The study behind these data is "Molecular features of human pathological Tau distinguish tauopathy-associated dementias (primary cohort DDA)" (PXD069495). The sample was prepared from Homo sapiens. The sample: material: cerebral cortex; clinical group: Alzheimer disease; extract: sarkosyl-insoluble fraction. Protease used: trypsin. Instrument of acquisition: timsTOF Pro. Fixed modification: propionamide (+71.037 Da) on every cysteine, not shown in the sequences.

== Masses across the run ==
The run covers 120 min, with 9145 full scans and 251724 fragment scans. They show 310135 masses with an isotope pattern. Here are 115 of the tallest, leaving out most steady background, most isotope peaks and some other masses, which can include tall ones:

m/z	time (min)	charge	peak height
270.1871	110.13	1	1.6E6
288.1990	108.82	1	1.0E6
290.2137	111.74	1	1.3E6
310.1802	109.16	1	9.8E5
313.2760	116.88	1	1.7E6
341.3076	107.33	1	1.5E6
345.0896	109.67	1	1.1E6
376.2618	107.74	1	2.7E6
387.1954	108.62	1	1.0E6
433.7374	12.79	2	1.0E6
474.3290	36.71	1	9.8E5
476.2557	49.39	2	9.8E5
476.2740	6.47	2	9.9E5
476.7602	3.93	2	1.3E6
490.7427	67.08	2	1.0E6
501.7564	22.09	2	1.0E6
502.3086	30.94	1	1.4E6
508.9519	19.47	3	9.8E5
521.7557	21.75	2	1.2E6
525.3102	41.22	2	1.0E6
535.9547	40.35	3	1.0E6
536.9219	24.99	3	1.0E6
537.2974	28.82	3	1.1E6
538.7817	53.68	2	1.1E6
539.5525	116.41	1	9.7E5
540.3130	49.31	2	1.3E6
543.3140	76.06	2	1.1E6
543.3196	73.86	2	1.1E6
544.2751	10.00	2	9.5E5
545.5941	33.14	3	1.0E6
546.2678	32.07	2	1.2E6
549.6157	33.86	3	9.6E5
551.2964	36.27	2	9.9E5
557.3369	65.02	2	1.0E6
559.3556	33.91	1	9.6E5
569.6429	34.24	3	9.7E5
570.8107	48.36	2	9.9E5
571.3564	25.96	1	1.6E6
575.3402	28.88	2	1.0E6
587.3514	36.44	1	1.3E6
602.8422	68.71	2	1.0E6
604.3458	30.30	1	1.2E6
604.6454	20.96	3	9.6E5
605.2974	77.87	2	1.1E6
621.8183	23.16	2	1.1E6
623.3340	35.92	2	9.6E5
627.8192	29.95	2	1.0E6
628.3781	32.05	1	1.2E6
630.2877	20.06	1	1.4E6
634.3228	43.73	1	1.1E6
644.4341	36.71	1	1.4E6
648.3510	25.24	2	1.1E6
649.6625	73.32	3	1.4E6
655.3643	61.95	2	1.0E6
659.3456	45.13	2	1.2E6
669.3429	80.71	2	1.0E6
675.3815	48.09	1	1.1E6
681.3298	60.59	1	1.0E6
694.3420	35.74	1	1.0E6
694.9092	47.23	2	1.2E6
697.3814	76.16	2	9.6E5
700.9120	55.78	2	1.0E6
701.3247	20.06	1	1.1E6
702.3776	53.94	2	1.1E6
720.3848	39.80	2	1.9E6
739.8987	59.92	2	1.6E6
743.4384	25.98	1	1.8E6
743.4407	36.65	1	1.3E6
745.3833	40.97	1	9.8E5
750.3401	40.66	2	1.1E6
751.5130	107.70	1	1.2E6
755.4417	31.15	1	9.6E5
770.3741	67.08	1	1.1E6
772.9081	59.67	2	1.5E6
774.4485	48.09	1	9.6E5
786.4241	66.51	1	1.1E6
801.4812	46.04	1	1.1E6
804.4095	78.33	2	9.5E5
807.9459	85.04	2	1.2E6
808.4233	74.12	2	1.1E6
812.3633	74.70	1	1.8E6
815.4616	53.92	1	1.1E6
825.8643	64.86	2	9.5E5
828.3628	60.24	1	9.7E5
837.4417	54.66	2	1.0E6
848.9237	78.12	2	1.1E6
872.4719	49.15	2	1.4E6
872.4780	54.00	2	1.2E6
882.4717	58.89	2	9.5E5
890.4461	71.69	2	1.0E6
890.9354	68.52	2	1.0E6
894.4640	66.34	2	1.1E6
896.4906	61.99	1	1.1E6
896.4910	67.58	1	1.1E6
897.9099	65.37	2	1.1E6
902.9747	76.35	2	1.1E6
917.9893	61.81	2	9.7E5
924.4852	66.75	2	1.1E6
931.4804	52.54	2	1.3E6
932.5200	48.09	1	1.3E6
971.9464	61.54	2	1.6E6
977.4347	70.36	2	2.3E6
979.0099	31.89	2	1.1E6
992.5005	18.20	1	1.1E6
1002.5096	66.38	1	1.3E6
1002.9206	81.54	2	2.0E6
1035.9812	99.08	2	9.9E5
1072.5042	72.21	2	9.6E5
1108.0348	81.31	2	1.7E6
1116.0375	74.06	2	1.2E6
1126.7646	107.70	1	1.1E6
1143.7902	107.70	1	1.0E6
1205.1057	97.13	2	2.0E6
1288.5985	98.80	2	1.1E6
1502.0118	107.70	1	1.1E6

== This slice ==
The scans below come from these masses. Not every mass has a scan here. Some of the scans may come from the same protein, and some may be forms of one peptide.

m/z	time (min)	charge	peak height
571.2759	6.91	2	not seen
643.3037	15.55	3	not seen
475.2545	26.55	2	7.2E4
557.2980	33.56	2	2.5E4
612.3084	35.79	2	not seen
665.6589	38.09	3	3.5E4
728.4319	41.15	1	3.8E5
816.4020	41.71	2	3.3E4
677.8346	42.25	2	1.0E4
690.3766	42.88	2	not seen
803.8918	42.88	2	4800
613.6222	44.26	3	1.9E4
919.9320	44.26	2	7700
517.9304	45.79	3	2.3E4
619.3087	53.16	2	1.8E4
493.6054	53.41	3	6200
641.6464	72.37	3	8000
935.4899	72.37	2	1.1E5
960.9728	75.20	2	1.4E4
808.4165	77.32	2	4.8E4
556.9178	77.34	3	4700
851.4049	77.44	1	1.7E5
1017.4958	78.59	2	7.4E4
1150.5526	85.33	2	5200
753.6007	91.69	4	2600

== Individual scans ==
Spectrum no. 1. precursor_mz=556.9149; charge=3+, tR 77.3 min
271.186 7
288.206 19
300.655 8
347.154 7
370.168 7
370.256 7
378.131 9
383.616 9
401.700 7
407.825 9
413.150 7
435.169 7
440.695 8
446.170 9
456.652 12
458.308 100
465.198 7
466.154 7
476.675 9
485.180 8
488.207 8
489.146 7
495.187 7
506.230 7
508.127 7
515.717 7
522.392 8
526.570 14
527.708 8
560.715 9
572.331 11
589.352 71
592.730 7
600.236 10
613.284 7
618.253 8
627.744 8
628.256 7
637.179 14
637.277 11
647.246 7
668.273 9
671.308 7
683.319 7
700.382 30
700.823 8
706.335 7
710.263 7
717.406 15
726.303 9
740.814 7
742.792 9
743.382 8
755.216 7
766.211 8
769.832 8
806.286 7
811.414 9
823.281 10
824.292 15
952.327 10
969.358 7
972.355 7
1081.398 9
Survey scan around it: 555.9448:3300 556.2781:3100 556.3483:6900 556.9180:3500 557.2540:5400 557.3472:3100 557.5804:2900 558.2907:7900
Peak assignments: 288.206 y2 +LR; 458.308 y4 +GL; 589.352 y5 +M; 717.406 y6 +Q; 627.744 y10++; 823.281 b7; 952.327 b8 +E; 572.331 y5-NH3; 700.382 y6-NH3; 446.170 internal-EQMG
Proposed peptide: IMGIPEEEQMGLLR plus an iron(III) ion in place of three protons (+52.911 Da), site not determined, weak, 40%; alternatively something else, weak, 60%
From: Myosin-9 (MYH9, P35579), if the peptide is right

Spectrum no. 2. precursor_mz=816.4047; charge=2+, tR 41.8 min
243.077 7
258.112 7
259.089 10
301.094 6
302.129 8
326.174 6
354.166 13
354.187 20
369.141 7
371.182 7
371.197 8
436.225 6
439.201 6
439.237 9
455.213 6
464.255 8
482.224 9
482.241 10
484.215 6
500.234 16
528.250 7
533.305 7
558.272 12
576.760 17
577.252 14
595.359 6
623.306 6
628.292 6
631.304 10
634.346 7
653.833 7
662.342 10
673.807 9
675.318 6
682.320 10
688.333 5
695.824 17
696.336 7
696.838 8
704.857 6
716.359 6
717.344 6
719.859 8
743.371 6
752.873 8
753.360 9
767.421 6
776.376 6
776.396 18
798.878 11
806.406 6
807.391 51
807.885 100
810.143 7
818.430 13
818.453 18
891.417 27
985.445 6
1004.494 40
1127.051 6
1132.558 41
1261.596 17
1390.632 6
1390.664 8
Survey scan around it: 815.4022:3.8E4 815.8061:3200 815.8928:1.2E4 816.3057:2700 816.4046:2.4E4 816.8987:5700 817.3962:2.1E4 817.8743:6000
Peak assignments: 533.305 y4; 662.342 y5 +E; 776.396 y6 +N; 891.417 y7 +D; 1004.494 y8 +L; 1132.558 y9 +Q; 1261.596 y10 +E; 631.304 y10++; 1390.632 y11 +E; 695.824 y11++; 371.197 b3 +QLE; 500.234 b4 +E; 628.292 b5 +Q; 558.272 y9-NH3++; 743.371 y12-H2O++; 354.166 b3-NH3; 482.224 b4-H2O; 807.391 precursor-H2O++; 807.885 precursor-NH3++
Proposed peptide: QLEEQLDNETKER, very strong, 99%
From: Myosin-9 (MYH9, P35579)

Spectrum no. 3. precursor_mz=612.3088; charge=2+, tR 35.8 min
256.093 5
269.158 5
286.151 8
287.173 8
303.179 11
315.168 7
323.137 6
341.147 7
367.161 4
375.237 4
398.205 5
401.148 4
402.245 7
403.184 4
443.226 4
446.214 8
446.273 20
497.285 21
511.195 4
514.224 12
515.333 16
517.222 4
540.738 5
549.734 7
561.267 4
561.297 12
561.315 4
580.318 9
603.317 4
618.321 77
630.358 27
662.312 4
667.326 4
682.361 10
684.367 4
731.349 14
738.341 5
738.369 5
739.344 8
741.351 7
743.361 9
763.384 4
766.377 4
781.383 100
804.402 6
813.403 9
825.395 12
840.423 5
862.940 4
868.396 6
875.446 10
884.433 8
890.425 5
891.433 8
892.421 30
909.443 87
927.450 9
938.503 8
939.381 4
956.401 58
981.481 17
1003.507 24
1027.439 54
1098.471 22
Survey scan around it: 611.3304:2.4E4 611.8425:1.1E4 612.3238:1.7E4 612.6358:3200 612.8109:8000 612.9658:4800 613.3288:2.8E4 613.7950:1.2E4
Peak assignments: 375.237 y3 +SLR; 446.273 y4 +A; 561.297 y5 +D; 618.321 y6 +G; 781.383 y7 +Y; 909.443 y8 +Q; 315.168 b4; 443.226 b5 +Q; 891.433 y8-H2O; 892.421 y8-NH3; 287.173 a4
Proposed peptide: GSGIQYGDASLR, very strong, 99%
From: Ras-related protein Rab-4B (RAB4B, P61018)

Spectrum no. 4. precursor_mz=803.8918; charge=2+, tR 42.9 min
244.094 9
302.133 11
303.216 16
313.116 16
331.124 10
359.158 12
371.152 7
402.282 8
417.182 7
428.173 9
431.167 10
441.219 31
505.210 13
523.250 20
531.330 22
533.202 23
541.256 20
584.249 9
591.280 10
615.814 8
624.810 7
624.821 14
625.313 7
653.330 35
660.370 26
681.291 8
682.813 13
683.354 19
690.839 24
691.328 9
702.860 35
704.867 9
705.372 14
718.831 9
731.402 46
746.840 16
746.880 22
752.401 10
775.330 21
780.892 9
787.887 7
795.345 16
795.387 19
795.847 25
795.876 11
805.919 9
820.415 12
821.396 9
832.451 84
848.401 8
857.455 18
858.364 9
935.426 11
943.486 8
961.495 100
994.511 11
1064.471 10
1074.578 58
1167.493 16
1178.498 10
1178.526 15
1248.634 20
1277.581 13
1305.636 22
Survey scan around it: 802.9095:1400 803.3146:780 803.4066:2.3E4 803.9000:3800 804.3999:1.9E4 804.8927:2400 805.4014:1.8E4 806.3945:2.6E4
Peak assignments: 303.216 y2 +KR; 402.282 y3 +V; 531.330 y4 +E; 660.370 y5 +E; 731.402 y6 +A; 832.451 y7 +T; 961.495 y8 +E; 1074.578 y9 +L; 1248.634 y10 +C; 624.821 y10++; 1305.636 y11 +G; 653.330 y11++; 702.860 y12++ +V; 302.133 b3 +DSV; 359.158 b4 +G; 533.202 b5 +C; 775.330 b7 +LE; 943.486 y8-H2O; 615.814 y10-H2O++; 858.364 b8-H2O; 505.210 a5; 795.387 precursor-NH3++; 417.182 internal-CLE
Proposed peptide: DSVGCLETAEEVKR, very strong, 99%
From: Myosin-9 (MYH9, P35579)

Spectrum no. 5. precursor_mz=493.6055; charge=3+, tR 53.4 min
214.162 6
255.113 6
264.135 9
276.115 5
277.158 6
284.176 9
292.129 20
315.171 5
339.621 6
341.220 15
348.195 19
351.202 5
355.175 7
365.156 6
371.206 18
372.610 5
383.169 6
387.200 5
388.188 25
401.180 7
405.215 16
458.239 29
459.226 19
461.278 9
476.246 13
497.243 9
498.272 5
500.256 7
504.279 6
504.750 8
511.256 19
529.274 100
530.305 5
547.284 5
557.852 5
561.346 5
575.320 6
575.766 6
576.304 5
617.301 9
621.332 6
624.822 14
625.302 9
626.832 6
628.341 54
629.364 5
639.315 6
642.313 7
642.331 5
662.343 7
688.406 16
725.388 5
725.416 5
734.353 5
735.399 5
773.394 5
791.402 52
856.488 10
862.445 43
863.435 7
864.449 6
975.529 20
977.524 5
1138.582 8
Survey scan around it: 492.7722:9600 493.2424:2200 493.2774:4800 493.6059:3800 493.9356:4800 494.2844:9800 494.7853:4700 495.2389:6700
Peak assignments: 284.176 y2 +HK; 371.206 y3 +S; 458.239 y4 +S; 529.274 y5 +A; 628.341 y6 +V; 791.402 y7 +Y; 862.445 y8 +A; 975.529 y9 +L; 1138.582 y10 +Y; 341.220 b3 +VIQ; 504.279 b4 +Y; 688.406 b6 +LA; 511.256 y5-H2O; 773.394 y7-H2O; 387.200 y7-H2O++; 624.822 y11-H2O++; 264.135 internal-QY-CO; 277.158 internal-YL; 292.129 internal-QY; 348.195 internal-YLA; 383.169 internal-ASSH; 405.215 internal-IQY
Proposed peptide: VIQYLAYVASSHK, very strong, 99%
From: Myosin-9 (MYH9, P35579)

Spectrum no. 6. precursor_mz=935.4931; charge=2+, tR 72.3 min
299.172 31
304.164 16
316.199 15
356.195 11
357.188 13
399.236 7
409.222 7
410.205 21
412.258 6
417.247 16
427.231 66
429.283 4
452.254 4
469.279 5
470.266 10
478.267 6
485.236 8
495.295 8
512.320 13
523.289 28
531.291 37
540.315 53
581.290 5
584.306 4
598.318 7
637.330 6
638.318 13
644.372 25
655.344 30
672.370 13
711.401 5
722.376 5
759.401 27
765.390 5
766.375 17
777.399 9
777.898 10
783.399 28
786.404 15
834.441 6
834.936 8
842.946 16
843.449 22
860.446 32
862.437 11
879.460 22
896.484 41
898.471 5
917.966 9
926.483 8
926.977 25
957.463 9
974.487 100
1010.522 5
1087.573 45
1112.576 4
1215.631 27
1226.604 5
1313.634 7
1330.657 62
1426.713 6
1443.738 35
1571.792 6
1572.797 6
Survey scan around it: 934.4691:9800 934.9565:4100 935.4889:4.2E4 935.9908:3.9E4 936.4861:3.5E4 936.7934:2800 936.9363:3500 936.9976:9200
Peak assignments: 304.164 y2 +ER; 417.247 y3 +L; 531.291 y4 +N; 644.372 y5 +L; 759.401 y6 +D; 860.446 y7 +T; 974.487 y8 +N; 1087.573 y9 +I; 1215.631 y10 +Q; 1330.657 y11 +D; 1443.738 y12 +I; 722.376 y12++; 1571.792 y13 +Q; 786.404 y13++; 842.946 y14++ +L; 299.172 b3 +ANL; 427.231 b4 +Q; 540.315 b5 +I; 655.344 b6 +D; 783.399 b7 +Q; 896.484 b8 +I; 1010.522 b9 +N; 1226.604 b11 +TD; 399.236 y3-H2O; 957.463 y8-NH3; 1313.634 y11-NH3; 1426.713 y12-NH3; 777.399 y13-H2O++; 777.898 y13-NH3++; 834.441 y14-NH3++; 409.222 b4-H2O; 410.205 b4-NH3; 523.289 b5-NH3; 637.330 b6-H2O; 638.318 b6-NH3; 765.390 b7-H2O; 766.375 b7-NH3; 879.460 b8-NH3; 512.320 a5; 926.483 precursor-H2O++; 926.977 precursor-NH3++; 356.195 internal-NLQ; 469.279 internal-NLQI; 485.236 internal-QIDQ; 834.936 y14-NH3++ iso1; 843.449 y14++ iso1; 1572.797 y13 iso1
Proposed peptide: ANLQIDQINTDLNLER, very strong, 99%
From: Myosin-9 (MYH9, P35579)

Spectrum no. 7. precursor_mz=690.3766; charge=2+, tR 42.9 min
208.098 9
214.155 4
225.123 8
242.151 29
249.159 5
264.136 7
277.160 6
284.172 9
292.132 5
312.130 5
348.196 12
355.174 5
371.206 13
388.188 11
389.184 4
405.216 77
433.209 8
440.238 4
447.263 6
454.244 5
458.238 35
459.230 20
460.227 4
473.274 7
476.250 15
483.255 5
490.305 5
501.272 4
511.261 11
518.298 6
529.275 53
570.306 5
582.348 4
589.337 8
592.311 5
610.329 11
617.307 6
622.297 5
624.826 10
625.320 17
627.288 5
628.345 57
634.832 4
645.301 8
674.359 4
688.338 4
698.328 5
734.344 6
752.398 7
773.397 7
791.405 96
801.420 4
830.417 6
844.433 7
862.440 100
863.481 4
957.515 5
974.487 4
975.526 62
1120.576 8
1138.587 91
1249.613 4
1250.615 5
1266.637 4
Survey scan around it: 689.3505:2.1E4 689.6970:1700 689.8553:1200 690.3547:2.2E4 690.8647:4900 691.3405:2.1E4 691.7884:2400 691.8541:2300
Against scan 5, this peptide measures about 99.06 Da lighter. Recurring here: that scan's y3, y4, y5, y6, y7, y8, y9 and y10. Shifted by that mass: scan 5's b4 to 405.216 (b3 here), b6 to 589.337 (b5 here).
Peak assignments: 284.172 y2 +HK; 371.206 y3 +S; 458.238 y4 +S; 529.275 y5 +A; 628.345 y6 +V; 791.405 y7 +Y; 862.440 y8 +A; 975.526 y9 +L; 1138.587 y10 +Y; 1266.637 y11 +Q; 242.151 b2 +IQ; 405.216 b3 +Y; 518.298 b4 +L; 589.337 b5 +A; 752.398 b6 +Y; 617.307 b11++; 511.261 y5-H2O; 610.329 y6-H2O; 773.397 y7-H2O; 844.433 y8-H2O; 957.515 y9-H2O; 1120.576 y10-H2O; 1249.613 y11-NH3; 624.826 y11-H2O++; 625.320 y11-NH3++; 225.123 b2-NH3; 388.188 b3-NH3; 501.272 b4-NH3; 214.155 a2; 490.305 a4; 264.136 internal-QY-CO; 292.132 internal-QY; 312.130 internal-SSH; 447.263 internal-LAYV; 476.250 internal-QYLA; 1250.615 y11-NH3 iso1
Proposed peptide: IQYLAYVASSHK, very strong, 99%
From: Myosin-9 (MYH9, P35579)

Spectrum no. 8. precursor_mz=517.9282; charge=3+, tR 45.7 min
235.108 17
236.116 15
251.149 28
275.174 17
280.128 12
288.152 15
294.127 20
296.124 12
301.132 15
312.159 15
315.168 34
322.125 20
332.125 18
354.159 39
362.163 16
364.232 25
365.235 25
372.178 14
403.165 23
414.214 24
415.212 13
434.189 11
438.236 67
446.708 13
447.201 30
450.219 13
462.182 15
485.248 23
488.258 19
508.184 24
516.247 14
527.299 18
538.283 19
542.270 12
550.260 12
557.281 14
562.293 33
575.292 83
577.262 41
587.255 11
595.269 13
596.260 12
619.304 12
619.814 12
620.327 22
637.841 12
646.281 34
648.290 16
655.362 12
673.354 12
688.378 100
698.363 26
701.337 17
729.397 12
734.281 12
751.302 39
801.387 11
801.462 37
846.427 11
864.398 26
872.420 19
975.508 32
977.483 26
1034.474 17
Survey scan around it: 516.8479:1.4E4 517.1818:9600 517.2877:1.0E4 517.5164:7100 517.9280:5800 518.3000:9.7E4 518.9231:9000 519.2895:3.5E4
Peak assignments: 275.174 y3 +AGK; 438.236 y4 +Y; 575.292 y5 +H; 288.152 y5++; 688.378 y6 +I; 801.462 y7 +I; 975.508 y8 +C; 488.258 y8++; 619.304 y10++ +DF; 315.168 b3 +DKA; 577.262 b5 +DF; 751.302 b6 +C; 864.398 b7 +I; 977.483 b8 +I; 280.128 b5-H2O++; 734.281 b6-NH3; 235.108 internal-YA; 251.149 internal-IH; 294.127 internal-FC-CO; 301.132 internal-HY; 322.125 internal-FC; 364.232 internal-IIH; 414.214 internal-IHY; 485.248 internal-IHYA; 508.184 internal-ADFC; 527.299 internal-IIHY; 538.283 internal-CIIH
Proposed peptide: DKADFCIIHYAGK, very strong, 99%
From: Myosin-9 (MYH9, P35579) (or a close relative)

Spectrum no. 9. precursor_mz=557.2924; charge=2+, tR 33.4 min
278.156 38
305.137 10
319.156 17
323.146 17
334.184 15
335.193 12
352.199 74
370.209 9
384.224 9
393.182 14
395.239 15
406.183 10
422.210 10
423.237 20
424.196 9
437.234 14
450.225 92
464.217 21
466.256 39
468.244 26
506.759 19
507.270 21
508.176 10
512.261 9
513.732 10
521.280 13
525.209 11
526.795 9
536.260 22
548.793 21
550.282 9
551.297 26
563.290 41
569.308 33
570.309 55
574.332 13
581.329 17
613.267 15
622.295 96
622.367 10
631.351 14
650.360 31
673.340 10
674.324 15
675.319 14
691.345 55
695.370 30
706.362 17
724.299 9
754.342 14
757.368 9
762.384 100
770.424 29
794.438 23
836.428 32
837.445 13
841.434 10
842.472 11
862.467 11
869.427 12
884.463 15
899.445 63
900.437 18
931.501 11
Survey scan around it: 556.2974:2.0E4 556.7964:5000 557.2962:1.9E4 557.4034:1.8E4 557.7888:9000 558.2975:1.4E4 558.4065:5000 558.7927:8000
Peak assignments: 278.156 y2 +MK; 393.182 y3 +D; 464.217 y4 +A; 563.290 y5 +V; 691.345 y6 +Q; 762.384 y7 +A; 899.445 y8 +H; 450.225 y8++; 352.199 b3 +TLH; 423.237 b4 +A; 551.297 b5 +Q; 650.360 b6 +V; 836.428 b8 +AD; 673.340 y6-H2O; 674.324 y6-NH3; 334.184 b3-H2O; 395.239 a4; 622.367 a6; 370.209 internal-AQVA
Proposed peptide: TLHAQVADMK, very strong, 99%
From: Myosin-9 (MYH9, P35579)

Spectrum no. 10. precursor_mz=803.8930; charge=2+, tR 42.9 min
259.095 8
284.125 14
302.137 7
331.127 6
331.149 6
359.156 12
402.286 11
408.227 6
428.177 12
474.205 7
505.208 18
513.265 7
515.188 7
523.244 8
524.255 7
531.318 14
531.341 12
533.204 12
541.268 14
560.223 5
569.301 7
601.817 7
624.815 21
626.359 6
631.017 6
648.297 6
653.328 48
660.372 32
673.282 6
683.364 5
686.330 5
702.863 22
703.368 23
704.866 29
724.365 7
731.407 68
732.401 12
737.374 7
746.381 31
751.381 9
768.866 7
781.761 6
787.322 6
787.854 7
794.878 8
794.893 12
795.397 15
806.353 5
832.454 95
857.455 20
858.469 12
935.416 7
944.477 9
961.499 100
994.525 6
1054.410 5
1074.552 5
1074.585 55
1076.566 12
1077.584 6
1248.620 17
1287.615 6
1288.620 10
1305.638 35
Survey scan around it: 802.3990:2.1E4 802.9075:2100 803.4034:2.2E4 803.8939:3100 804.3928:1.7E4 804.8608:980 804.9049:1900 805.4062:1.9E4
Same precursor as scan 4 and at about the same time. The peaks in common include scan 4's y7, y8, y9, y10, y10++, y11, y11++ and y12++.
Peak assignments: 402.286 y3 +VKR; 531.318 y4 +E; 660.372 y5 +E; 731.407 y6 +A; 832.454 y7 +T; 961.499 y8 +E; 1074.585 y9 +L; 1248.620 y10 +C; 624.815 y10++; 1305.638 y11 +G; 653.328 y11++; 702.863 y12++ +V; 746.381 y13++ +S; 302.137 b3 +DSV; 359.156 b4 +G; 533.204 b5 +C; 944.477 y8-NH3; 1288.620 y11-NH3; 737.374 y13-H2O++; 284.125 b3-H2O; 515.188 b5-H2O; 505.208 a5; 794.893 precursor-H2O++; 259.095 internal-EE; 474.205 internal-GCLE; 703.368 y12++ iso1; 795.397 precursor-H2O++ iso1
Proposed peptide: DSVGCLETAEEVKR, very strong, 99%
From: Myosin-9 (MYH9, P35579)

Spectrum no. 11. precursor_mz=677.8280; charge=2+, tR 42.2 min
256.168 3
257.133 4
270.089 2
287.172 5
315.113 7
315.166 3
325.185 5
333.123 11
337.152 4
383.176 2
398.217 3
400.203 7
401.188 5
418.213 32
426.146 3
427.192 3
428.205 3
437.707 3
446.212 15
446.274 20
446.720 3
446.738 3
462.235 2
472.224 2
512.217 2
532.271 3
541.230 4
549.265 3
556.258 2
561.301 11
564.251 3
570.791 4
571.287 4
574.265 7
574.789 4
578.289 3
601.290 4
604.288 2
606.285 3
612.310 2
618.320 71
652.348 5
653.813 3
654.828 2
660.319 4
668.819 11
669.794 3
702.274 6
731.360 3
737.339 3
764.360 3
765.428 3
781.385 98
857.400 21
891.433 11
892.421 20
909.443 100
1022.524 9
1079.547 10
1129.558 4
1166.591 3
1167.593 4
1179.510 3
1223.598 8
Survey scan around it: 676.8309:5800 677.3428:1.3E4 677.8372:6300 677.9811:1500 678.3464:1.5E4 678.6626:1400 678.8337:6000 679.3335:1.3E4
Relative to scan 3, this peptide measures about 131.04 Da heavier. The peaks in common include that scan's y4, y5, y6, y7 and y8. Moved by the same mass: scan 3's b4 to 446.212 (b5 here), b5 to 574.265 (b6 here).
Peak assignments: 446.274 y4; 561.301 y5 +D; 618.320 y6 +G; 781.385 y7 +Y; 909.443 y8 +Q; 1022.524 y9 +I; 1079.547 y10 +G; 1166.591 y11 +S; 1223.598 y12 +G; 612.310 y12++; 333.123 b4; 446.212 b5 +I; 574.265 b6 +Q; 737.339 b7 +Y; 601.290 y6-NH3; 764.360 y7-NH3; 891.433 y8-H2O; 892.421 y8-NH3; 446.720 y8-NH3++; 574.789 y11-H2O++; 315.113 b4-H2O; 556.258 b6-H2O; 418.213 a5; 668.819 precursor-H2O++; 315.166 internal-GSGI; 462.235 internal-GIQY; 1167.593 y11 iso1
Proposed peptide: MGSGIQYGDASLR, very strong, 99%
From: Ras-related protein Rab-4B (RAB4B, P61018)

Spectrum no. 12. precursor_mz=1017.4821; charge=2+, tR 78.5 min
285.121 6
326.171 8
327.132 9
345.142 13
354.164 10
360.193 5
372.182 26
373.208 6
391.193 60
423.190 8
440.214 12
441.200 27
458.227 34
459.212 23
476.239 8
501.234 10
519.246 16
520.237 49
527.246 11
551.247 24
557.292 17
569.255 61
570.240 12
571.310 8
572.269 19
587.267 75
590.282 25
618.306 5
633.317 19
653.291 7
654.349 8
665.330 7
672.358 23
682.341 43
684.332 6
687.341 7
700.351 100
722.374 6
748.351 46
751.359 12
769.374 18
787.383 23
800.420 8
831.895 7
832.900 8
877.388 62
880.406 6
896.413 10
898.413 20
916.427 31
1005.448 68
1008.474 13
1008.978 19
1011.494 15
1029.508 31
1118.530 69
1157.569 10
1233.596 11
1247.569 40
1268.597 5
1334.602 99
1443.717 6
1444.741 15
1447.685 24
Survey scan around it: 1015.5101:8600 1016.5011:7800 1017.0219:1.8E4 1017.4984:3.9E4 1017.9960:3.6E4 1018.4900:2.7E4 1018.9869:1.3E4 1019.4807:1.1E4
Peak assignments: 391.193 y3 +SER; 520.237 y4 +E; 633.317 y5 +L; 748.351 y6 +D; 877.388 y7 +E; 1005.448 y8 +Q; 1118.530 y9 +L; 1247.569 y10 +E; 1334.602 y11 +S; 1447.685 y12 +I; 831.895 y14++ +SQ; 896.413 y15++ +E; 372.182 b3 +ELE; 459.212 b4 +S; 587.267 b5 +Q; 700.351 b6 +I; 787.383 b7 +S; 916.427 b8 +E; 1029.508 b9 +L; 1157.569 b10 +Q; 354.164 b3-H2O; 441.200 b4-H2O; 569.255 b5-H2O; 570.240 b5-NH3; 682.341 b6-H2O; 769.374 b7-H2O; 898.413 b8-H2O; 1011.494 b9-H2O; 1268.597 b11-H2O; 672.358 a6; 1008.474 precursor-H2O++; 1008.978 precursor-NH3++; 327.132 internal-ESQ-H2O; 345.142 internal-ESQ; 458.227 internal-LESQ
Proposed peptide: ELESQISELQEDLESER, very strong, 99%
From: Myosin-9 (MYH9, P35579)

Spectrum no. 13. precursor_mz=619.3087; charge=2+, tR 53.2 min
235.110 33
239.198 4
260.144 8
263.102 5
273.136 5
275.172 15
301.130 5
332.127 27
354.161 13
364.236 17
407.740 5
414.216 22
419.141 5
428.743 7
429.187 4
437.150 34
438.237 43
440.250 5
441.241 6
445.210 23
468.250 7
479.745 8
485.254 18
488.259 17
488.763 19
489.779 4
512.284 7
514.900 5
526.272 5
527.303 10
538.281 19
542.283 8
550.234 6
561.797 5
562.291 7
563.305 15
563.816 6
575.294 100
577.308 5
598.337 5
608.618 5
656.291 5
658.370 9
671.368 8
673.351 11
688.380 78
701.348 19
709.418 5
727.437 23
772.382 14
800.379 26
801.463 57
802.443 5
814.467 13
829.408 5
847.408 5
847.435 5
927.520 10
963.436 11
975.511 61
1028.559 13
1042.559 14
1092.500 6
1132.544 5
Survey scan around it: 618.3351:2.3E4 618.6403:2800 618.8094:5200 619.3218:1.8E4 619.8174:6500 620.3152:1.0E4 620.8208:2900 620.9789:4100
Relative to scan 8, this peptide measures about 314.16 Da lighter. Recurring here: that scan's y3, y4, y5, y6, y7, y8 and y8++. Moved by the same mass: that scan's b5 to 263.102 (b2 here), b6 to 437.150 (b3 here), b7 to 550.234 (b4 here).
Peak assignments: 275.172 y3 +AGK; 438.237 y4 +Y; 575.294 y5 +H; 688.380 y6 +I; 801.463 y7 +I; 975.511 y8 +C; 488.259 y8++; 561.797 y9++ +F; 263.102 b2 +DF; 437.150 b3 +C; 550.234 b4 +I; 800.379 b6 +IH; 963.436 b7 +Y; 479.745 y8-NH3++; 419.141 b3-H2O; 235.110 a2; 772.382 a6; 273.136 internal-HY-CO; 301.130 internal-HY; 364.236 internal-IIH; 414.216 internal-IHY; 429.187 internal-HYAG; 485.254 internal-IHYA; 527.303 internal-IIHY; 538.281 internal-CIIH; 488.763 y8++ iso1
Proposed peptide: DFCIIHYAGK, very strong, 99%
From: Myosin-9 (MYH9, P35579) (or a close relative)

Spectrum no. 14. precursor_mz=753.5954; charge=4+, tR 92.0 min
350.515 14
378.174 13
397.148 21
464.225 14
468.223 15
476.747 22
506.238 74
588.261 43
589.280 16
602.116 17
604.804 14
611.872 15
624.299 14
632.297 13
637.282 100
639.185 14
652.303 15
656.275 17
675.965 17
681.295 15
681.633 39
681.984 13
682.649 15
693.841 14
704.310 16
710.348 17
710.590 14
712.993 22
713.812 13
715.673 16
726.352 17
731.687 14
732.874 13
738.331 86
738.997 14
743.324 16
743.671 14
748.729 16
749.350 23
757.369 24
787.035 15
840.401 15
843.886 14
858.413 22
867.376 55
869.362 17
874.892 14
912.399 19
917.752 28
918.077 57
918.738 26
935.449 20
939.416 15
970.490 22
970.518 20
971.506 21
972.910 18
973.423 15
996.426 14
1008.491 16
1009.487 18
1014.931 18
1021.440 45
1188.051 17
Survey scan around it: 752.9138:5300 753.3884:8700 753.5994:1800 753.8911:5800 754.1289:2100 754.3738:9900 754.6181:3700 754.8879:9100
Peak assignments: 506.238 y4; 637.282 y5 +M; 738.331 y6 +T; 867.376 y7 +E; 972.910 y16++; 1021.440 y17++ +P; 681.295 y17+++; 917.752 y24+++; 970.490 b9; 935.449 b17++; 715.673 b19+++ +FQ; 1188.051 b21++ +ET; 840.401 b8-NH3; 476.747 b9-H2O++; 749.350 precursor-NH3++++; 397.148 internal-SN(+0.98)GH
Proposed peptide: FLSN(+0.98)GHVTIPGQQDKDMFQETMEAMR, strong, 85%; alternatively something else, very weak, 15%
From: Myosin-9 (MYH9, P35579)

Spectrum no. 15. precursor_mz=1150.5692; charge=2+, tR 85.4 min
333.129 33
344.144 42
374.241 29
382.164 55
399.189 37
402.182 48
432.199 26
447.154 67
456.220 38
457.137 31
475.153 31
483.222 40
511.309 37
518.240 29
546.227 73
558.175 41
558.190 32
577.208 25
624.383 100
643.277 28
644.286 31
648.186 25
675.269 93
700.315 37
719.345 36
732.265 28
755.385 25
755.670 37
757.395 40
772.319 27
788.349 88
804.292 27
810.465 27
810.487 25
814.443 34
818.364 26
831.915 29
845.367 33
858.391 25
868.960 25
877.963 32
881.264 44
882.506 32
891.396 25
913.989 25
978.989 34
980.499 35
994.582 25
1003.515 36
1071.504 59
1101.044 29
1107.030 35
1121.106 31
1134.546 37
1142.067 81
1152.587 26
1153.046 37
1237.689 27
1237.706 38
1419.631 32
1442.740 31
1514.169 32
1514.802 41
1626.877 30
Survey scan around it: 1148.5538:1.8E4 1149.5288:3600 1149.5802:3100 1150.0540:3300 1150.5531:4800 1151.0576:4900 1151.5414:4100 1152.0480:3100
Peak assignments: 374.241 y3 +NLK; 511.309 y4 +H; 624.383 y5 +L; 810.487 y7 +SV; 1237.689 y11; 877.963 y15++; 978.989 y17++ +MA; 1101.044 y19++ +ED; 344.144 b3 +VED; 546.227 b5 +MA; 675.269 b6 +E; 788.349 b7 +L; 1419.631 b12; 868.960 y15-H2O++; 1142.067 precursor-NH3++; 402.182 internal-CLN; 447.154 internal-EDMA
Proposed peptide: VEDMAELTCLNEASVLHNLK, very strong, 99%
From: Myosin-9 (MYH9, P35579) (or a close relative)

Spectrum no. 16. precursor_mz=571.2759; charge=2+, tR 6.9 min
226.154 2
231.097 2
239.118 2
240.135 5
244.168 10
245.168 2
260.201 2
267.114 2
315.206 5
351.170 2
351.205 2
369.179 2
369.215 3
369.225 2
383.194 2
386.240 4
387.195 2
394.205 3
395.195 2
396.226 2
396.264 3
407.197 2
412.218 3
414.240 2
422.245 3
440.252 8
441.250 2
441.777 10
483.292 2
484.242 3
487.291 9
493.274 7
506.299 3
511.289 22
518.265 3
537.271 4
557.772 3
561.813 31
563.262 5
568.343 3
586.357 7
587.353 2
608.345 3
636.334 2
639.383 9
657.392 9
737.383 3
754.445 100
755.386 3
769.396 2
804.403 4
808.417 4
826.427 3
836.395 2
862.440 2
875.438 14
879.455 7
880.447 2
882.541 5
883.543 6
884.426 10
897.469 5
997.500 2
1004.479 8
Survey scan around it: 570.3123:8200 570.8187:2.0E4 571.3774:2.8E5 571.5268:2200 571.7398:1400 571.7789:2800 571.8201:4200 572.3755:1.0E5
Peak assignments: 563.262 y4; 804.403 y6 +QI; 875.438 y7 +A; 1004.479 y8 +E; 267.114 b2 +HE; 836.395 b7; 239.118 a2
Proposed peptide: HEAQIQEMR, moderate, 75%; alternatively something else, very weak, 25%
From: Myosin-9 (MYH9, P35579), if the peptide is right

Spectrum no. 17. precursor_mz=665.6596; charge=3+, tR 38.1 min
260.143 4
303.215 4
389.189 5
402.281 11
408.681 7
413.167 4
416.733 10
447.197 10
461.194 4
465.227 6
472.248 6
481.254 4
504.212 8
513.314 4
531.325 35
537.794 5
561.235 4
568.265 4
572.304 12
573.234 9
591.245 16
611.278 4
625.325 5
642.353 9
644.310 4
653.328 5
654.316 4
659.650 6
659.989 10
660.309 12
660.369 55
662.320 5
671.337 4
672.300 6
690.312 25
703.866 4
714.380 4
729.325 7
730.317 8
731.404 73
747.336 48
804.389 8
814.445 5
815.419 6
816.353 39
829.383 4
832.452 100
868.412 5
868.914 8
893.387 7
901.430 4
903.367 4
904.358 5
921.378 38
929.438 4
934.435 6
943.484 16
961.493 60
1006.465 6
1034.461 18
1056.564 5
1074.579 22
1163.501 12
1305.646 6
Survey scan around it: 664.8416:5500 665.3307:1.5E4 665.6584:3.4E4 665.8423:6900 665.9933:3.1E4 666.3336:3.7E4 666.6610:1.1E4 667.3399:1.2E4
Against scan 10, the neutral mass is about 388.19 Da heavier. Recurring here: that scan's y4, y5, y6, y7, y8, y9, y11 and y11++. Moved by the same mass: that scan's b3 to 690.312 (b6 here), b4 to 747.336 (b7 here), b5 to 921.378 (b8 here).
Peak assignments: 303.215 y2 +KR; 402.281 y3 +V; 531.325 y4 +E; 660.369 y5 +E; 731.404 y6 +A; 832.452 y7 +T; 416.733 y7++; 961.493 y8 +E; 481.254 y8++; 1074.579 y9 +L; 537.794 y9++; 1305.646 y11 +GC; 653.328 y11++; 868.412 y15++; 260.143 b2 +KM; 389.189 b3 +E; 504.212 b4 +D; 591.245 b5 +S; 690.312 b6 +V; 747.336 b7 +G; 921.378 b8 +C; 461.194 b8++; 1034.461 b9 +L; 1163.501 b10 +E; 513.314 y4-H2O; 642.353 y5-H2O; 714.380 y6-NH3; 814.445 y7-H2O; 815.419 y7-NH3; 943.484 y8-H2O; 472.248 y8-H2O++; 1056.564 y9-H2O; 573.234 b5-H2O; 672.300 b6-H2O; 729.325 b7-H2O; 903.367 b8-H2O; 904.358 b8-NH3; 662.320 a6; 893.387 a8; 1006.465 a9; 659.650 precursor-H2O+++; 659.989 precursor-H2O+++ iso1; 868.914 y15++ iso1
Proposed peptide: KMEDSVGCLETAEEVKR, very strong, 99%
From: Myosin-9 (MYH9, P35579)

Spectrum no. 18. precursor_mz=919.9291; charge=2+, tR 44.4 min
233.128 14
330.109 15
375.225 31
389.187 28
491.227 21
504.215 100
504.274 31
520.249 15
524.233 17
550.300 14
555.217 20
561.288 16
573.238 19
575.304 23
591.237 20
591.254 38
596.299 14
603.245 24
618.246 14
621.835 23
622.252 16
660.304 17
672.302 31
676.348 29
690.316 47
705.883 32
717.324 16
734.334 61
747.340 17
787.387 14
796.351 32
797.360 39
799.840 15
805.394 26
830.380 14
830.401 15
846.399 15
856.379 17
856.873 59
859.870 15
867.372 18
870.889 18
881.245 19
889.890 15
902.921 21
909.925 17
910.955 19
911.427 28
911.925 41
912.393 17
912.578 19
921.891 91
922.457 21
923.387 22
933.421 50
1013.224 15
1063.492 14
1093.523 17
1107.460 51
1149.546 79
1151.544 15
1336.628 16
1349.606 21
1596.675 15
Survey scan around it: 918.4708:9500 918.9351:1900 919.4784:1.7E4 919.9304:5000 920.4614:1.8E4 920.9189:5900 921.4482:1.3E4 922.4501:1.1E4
Relative to scan 17, the neutral mass is about 156.11 Da lighter. Recurring here: scan 17's b3, b4, b5, b6 and b7. Shifted by that mass: that scan's y6 to 575.304 (y5 here), y7 to 676.348 (y6 here), y8 to 805.394 (y7 here), y11 to 1149.546 (y10 here).
Peak assignments: 375.225 y3 +EVK; 504.274 y4 +E; 575.304 y5 +A; 676.348 y6 +T; 805.394 y7 +E; 1149.546 y10 +GCL; 389.187 b3 +KME; 504.215 b4 +D; 591.237 b5 +S; 690.316 b6 +V; 747.340 b7 +G; 787.387 y7-H2O; 717.324 y13-NH3++; 573.238 b5-H2O; 672.302 b6-H2O; 911.427 precursor-NH3++; 911.925 precursor-NH3++ iso1
Proposed peptide: KMEDSVGCLETAEEVK, very strong, 99%
From: Myosin-9 (MYH9, P35579)

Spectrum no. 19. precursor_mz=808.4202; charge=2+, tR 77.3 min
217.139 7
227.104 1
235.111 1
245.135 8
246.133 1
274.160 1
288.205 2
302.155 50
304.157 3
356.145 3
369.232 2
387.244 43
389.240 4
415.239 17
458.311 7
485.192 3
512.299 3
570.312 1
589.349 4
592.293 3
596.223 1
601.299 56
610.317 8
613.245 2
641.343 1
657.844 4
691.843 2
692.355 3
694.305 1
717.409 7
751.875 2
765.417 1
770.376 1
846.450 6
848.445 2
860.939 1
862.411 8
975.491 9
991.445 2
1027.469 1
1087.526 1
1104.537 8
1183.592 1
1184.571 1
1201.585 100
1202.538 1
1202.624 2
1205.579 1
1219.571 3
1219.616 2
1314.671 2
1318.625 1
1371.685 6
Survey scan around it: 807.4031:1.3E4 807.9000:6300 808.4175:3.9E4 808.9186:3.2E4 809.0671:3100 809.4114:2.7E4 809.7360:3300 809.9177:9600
Peak assignments: 288.205 y2 +LR; 458.311 y4 +GL; 589.349 y5 +M; 717.409 y6 +Q; 846.450 y7 +E; 975.491 y8 +E; 1104.537 y9 +E; 1201.585 y10 +P; 601.299 y10++; 1314.671 y11 +I; 657.844 y11++; 1371.685 y12 +G; 751.875 y13++ +M; 245.135 b2 +IM; 302.155 b3 +G; 415.239 b4 +I; 512.299 b5 +P; 641.343 b6 +E; 770.376 b7 +E; 1027.469 b9 +EQ; 1087.526 y9-NH3; 1183.592 y10-H2O; 1184.571 y10-NH3; 592.293 y10-H2O++; 217.139 a2; 274.160 a3; 387.244 a4; 227.104 internal-PE; 356.145 internal-PEE; 485.192 internal-PEEE; 613.245 internal-PEEEQ
Proposed peptide: IMGIPEEEQMGLLR, very strong, 99%
From: Myosin-9 (MYH9, P35579)

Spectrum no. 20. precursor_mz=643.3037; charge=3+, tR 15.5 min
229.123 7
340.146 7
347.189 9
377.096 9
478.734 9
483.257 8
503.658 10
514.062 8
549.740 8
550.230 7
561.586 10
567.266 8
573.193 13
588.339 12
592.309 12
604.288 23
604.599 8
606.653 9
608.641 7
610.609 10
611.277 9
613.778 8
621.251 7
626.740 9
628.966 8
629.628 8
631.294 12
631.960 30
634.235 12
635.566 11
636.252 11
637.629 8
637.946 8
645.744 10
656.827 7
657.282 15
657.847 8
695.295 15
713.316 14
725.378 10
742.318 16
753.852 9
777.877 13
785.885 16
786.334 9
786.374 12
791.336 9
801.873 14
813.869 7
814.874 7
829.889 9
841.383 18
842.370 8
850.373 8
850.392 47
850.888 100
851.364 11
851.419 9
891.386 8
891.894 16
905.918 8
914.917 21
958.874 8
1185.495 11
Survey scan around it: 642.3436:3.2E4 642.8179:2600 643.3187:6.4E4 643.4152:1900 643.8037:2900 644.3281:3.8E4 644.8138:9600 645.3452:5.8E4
Peak assignments: 347.189 y3 +AEK; 588.339 y5 +LQ; 592.309 y9++; 656.827 y10++ +E; 850.392 y13++ +EEE; 567.266 y13+++; 914.917 y14++ +E; 229.123 b2 +VE; 791.336 b12++; 891.386 b14++ +AE; 841.383 y13-H2O++; 905.918 y14-H2O++; 340.146 b3-H2O; 1185.495 b9-H2O; 637.629 precursor-NH3+++; 891.894 b14++ iso1
Proposed peptide: VEEEEERCQHLQAEK, very strong, 99%
From: Myosin-9 (MYH9, P35579)

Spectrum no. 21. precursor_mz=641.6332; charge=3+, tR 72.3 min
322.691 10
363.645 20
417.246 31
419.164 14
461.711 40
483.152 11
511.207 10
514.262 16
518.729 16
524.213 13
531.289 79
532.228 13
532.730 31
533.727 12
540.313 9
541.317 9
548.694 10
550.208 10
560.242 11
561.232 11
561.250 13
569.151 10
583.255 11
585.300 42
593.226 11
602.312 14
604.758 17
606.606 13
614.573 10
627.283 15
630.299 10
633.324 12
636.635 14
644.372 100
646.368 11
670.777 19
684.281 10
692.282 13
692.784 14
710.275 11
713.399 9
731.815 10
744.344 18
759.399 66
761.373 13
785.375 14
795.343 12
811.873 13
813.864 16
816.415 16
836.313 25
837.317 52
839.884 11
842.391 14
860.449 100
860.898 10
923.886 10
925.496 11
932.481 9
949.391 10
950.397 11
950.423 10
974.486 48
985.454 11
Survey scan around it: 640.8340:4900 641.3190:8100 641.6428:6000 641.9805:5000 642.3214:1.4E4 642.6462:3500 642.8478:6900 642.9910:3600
Against scan 6, this peptide measures about 52.91 Da heavier. Recurring here: that scan's b5, y3, y4, y5, y6, y7 and y8. Shifted by that mass: that scan's b7 to 836.313, b8 to 949.391.
Peak assignments: 417.246 y3 +LER; 531.289 y4 +N; 644.372 y5 +L; 322.691 y5++; 759.399 y6 +D; 860.449 y7 +T; 974.486 y8 +N; 692.282 y11++ +D(+52.91)QI; 540.313 b5; 836.313 b7 +D(+52.91)Q; 949.391 b8 +I; 514.262 y4-NH3; 860.898 y14-NH3++; 692.784 y11++ iso1; 950.397 b8 iso1
Proposed peptide: ANLQIDQINTDLNLER and an iron(III) ion in place of three protons (+52.911 Da), position not fixed by the fragments, strong, 90%
From: Myosin-9 (MYH9, P35579)

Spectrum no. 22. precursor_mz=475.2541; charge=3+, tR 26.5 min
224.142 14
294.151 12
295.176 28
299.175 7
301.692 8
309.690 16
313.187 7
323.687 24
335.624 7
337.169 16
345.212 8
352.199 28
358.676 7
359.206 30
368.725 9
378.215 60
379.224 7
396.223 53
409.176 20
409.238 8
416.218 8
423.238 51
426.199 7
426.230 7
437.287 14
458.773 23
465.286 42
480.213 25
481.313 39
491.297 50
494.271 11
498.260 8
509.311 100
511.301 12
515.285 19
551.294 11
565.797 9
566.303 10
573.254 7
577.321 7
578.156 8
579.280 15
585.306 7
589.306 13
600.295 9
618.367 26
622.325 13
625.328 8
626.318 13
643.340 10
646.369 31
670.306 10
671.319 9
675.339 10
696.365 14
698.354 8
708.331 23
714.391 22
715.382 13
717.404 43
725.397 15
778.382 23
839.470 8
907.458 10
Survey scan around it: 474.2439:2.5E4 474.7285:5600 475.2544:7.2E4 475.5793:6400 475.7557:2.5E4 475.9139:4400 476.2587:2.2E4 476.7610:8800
Peak assignments: 294.151 y2 +M(+15.99)K; 409.176 y3 +D; 480.213 y4 +A; 579.280 y5 +V; 778.382 y7 +AQ; 313.187 b3 +QIA; 396.223 b4 +T(-18.01); 509.311 b5 +L; 646.369 b6 +H; 323.687 b6++; 717.404 b7 +A; 359.206 b7++; 423.238 b8++ +Q; 565.797 b11++ +VAD; 416.218 y4-CH4SO; 515.285 y5-CH4SO; 643.340 y6-CH4SO; 224.142 b2-H2O; 295.176 b3-H2O; 378.215 b4-H2O; 491.297 b5-H2O; 481.313 a5; 566.303 b11++ iso1
Proposed peptide: QIAT(-18.01)LHAQVADM(+15.99)K, strong, 85%; alternatively something else, very weak, 15%
From: Myosin-9 (MYH9, P35579)

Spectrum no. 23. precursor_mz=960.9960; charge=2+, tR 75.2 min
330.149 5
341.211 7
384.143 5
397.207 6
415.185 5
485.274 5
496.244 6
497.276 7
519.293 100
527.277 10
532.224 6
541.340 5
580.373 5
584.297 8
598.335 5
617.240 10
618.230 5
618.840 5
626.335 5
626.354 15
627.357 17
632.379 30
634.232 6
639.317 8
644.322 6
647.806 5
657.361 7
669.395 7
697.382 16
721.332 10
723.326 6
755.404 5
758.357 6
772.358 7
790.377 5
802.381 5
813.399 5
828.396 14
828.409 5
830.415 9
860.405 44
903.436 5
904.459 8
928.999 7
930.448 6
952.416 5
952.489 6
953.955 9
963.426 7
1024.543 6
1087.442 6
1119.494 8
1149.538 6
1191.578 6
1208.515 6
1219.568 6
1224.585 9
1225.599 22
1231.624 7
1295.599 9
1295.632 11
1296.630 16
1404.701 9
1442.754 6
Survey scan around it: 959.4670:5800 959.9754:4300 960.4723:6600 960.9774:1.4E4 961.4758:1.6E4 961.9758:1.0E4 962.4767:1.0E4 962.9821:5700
Peak assignments: 519.293 y5; 632.379 y6 +L; 584.297 y11++; 1224.585 y12 +G; 1295.632 y13 +A; 904.459 y18++; 527.277 b5; 626.354 b6 +V; 697.382 b7 +A; 639.317 y13-H2O++; 669.395 a7; 952.489 precursor-NH3++; 1296.630 y13 iso1
Proposed peptide: IGLDQVAGM(+15.99)SETALPGAFK, strong, 90%
From: Myosin-9 (MYH9, P35579)

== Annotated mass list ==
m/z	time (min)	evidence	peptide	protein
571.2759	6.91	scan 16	HEAQIQEMR (uncertain)	MYH9, if the peptide is right
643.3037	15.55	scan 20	VEEEEERCQHLQAEK	MYH9
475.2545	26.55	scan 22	QIAT(-18.01)LHAQVADM(+15.99)K	MYH9
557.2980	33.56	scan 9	TLHAQVADMK	MYH9
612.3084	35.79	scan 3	GSGIQYGDASLR	RAB4B
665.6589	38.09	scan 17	KMEDSVGCLETAEEVKR	MYH9
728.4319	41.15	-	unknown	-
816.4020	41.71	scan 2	QLEEQLDNETKER	MYH9
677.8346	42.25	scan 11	MGSGIQYGDASLR	RAB4B
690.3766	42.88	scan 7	IQYLAYVASSHK	MYH9
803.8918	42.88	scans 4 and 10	DSVGCLETAEEVKR	MYH9
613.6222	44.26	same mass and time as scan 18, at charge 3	KMEDSVGCLETAEEVK	MYH9
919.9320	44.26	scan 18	KMEDSVGCLETAEEVK	MYH9
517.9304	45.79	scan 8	DKADFCIIHYAGK	MYH9 (or a close relative)
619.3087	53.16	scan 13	DFCIIHYAGK	MYH9 (or a close relative)
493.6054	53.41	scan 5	VIQYLAYVASSHK	MYH9
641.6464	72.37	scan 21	ANLQIDQINTDLNLER, carrying an iron(III) ion in place of three protons (+52.911 Da) at an undetermined site	MYH9
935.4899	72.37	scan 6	ANLQIDQINTDLNLER	MYH9
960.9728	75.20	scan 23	IGLDQVAGM(+15.99)SETALPGAFK	MYH9
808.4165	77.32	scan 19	IMGIPEEEQMGLLR	MYH9
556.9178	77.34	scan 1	IMGIPEEEQMGLLR + an iron(III) ion in place of three protons (+52.911 Da) (site open) (only a guess)	MYH9, if the peptide is right
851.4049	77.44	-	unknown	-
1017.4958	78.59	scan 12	ELESQISELQEDLESER	MYH9
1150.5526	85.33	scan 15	VEDMAELTCLNEASVLHNLK	MYH9 (or a close relative)
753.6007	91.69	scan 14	FLSN(+0.98)GHVTIPGQQDKDMFQETMEAMR	MYH9

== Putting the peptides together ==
- Scans 2, 4, 5, 6, 7, 8, 9, 10, 12, 13, 14, 15, 17, 18, 19, 20, 21, 22 and 23: 17 peptides of Myosin-9 (MYH9, P35579). These scans cover residues 83-102, 187-199, 302-341, 564-576, 619-637, 924-938, 1108-1124, 1358-1370, 1372-1388, 1755-1770 and 1818-1830 of its 1960 residues. 3 of the peptides could also come from a close relative. Scans 1 and 16 may belong here too.
- Scans 3 and 11: 2 peptides of Ras-related protein Rab-4B (RAB4B, P61018). These scans cover residues 183-195 of its 213 residues.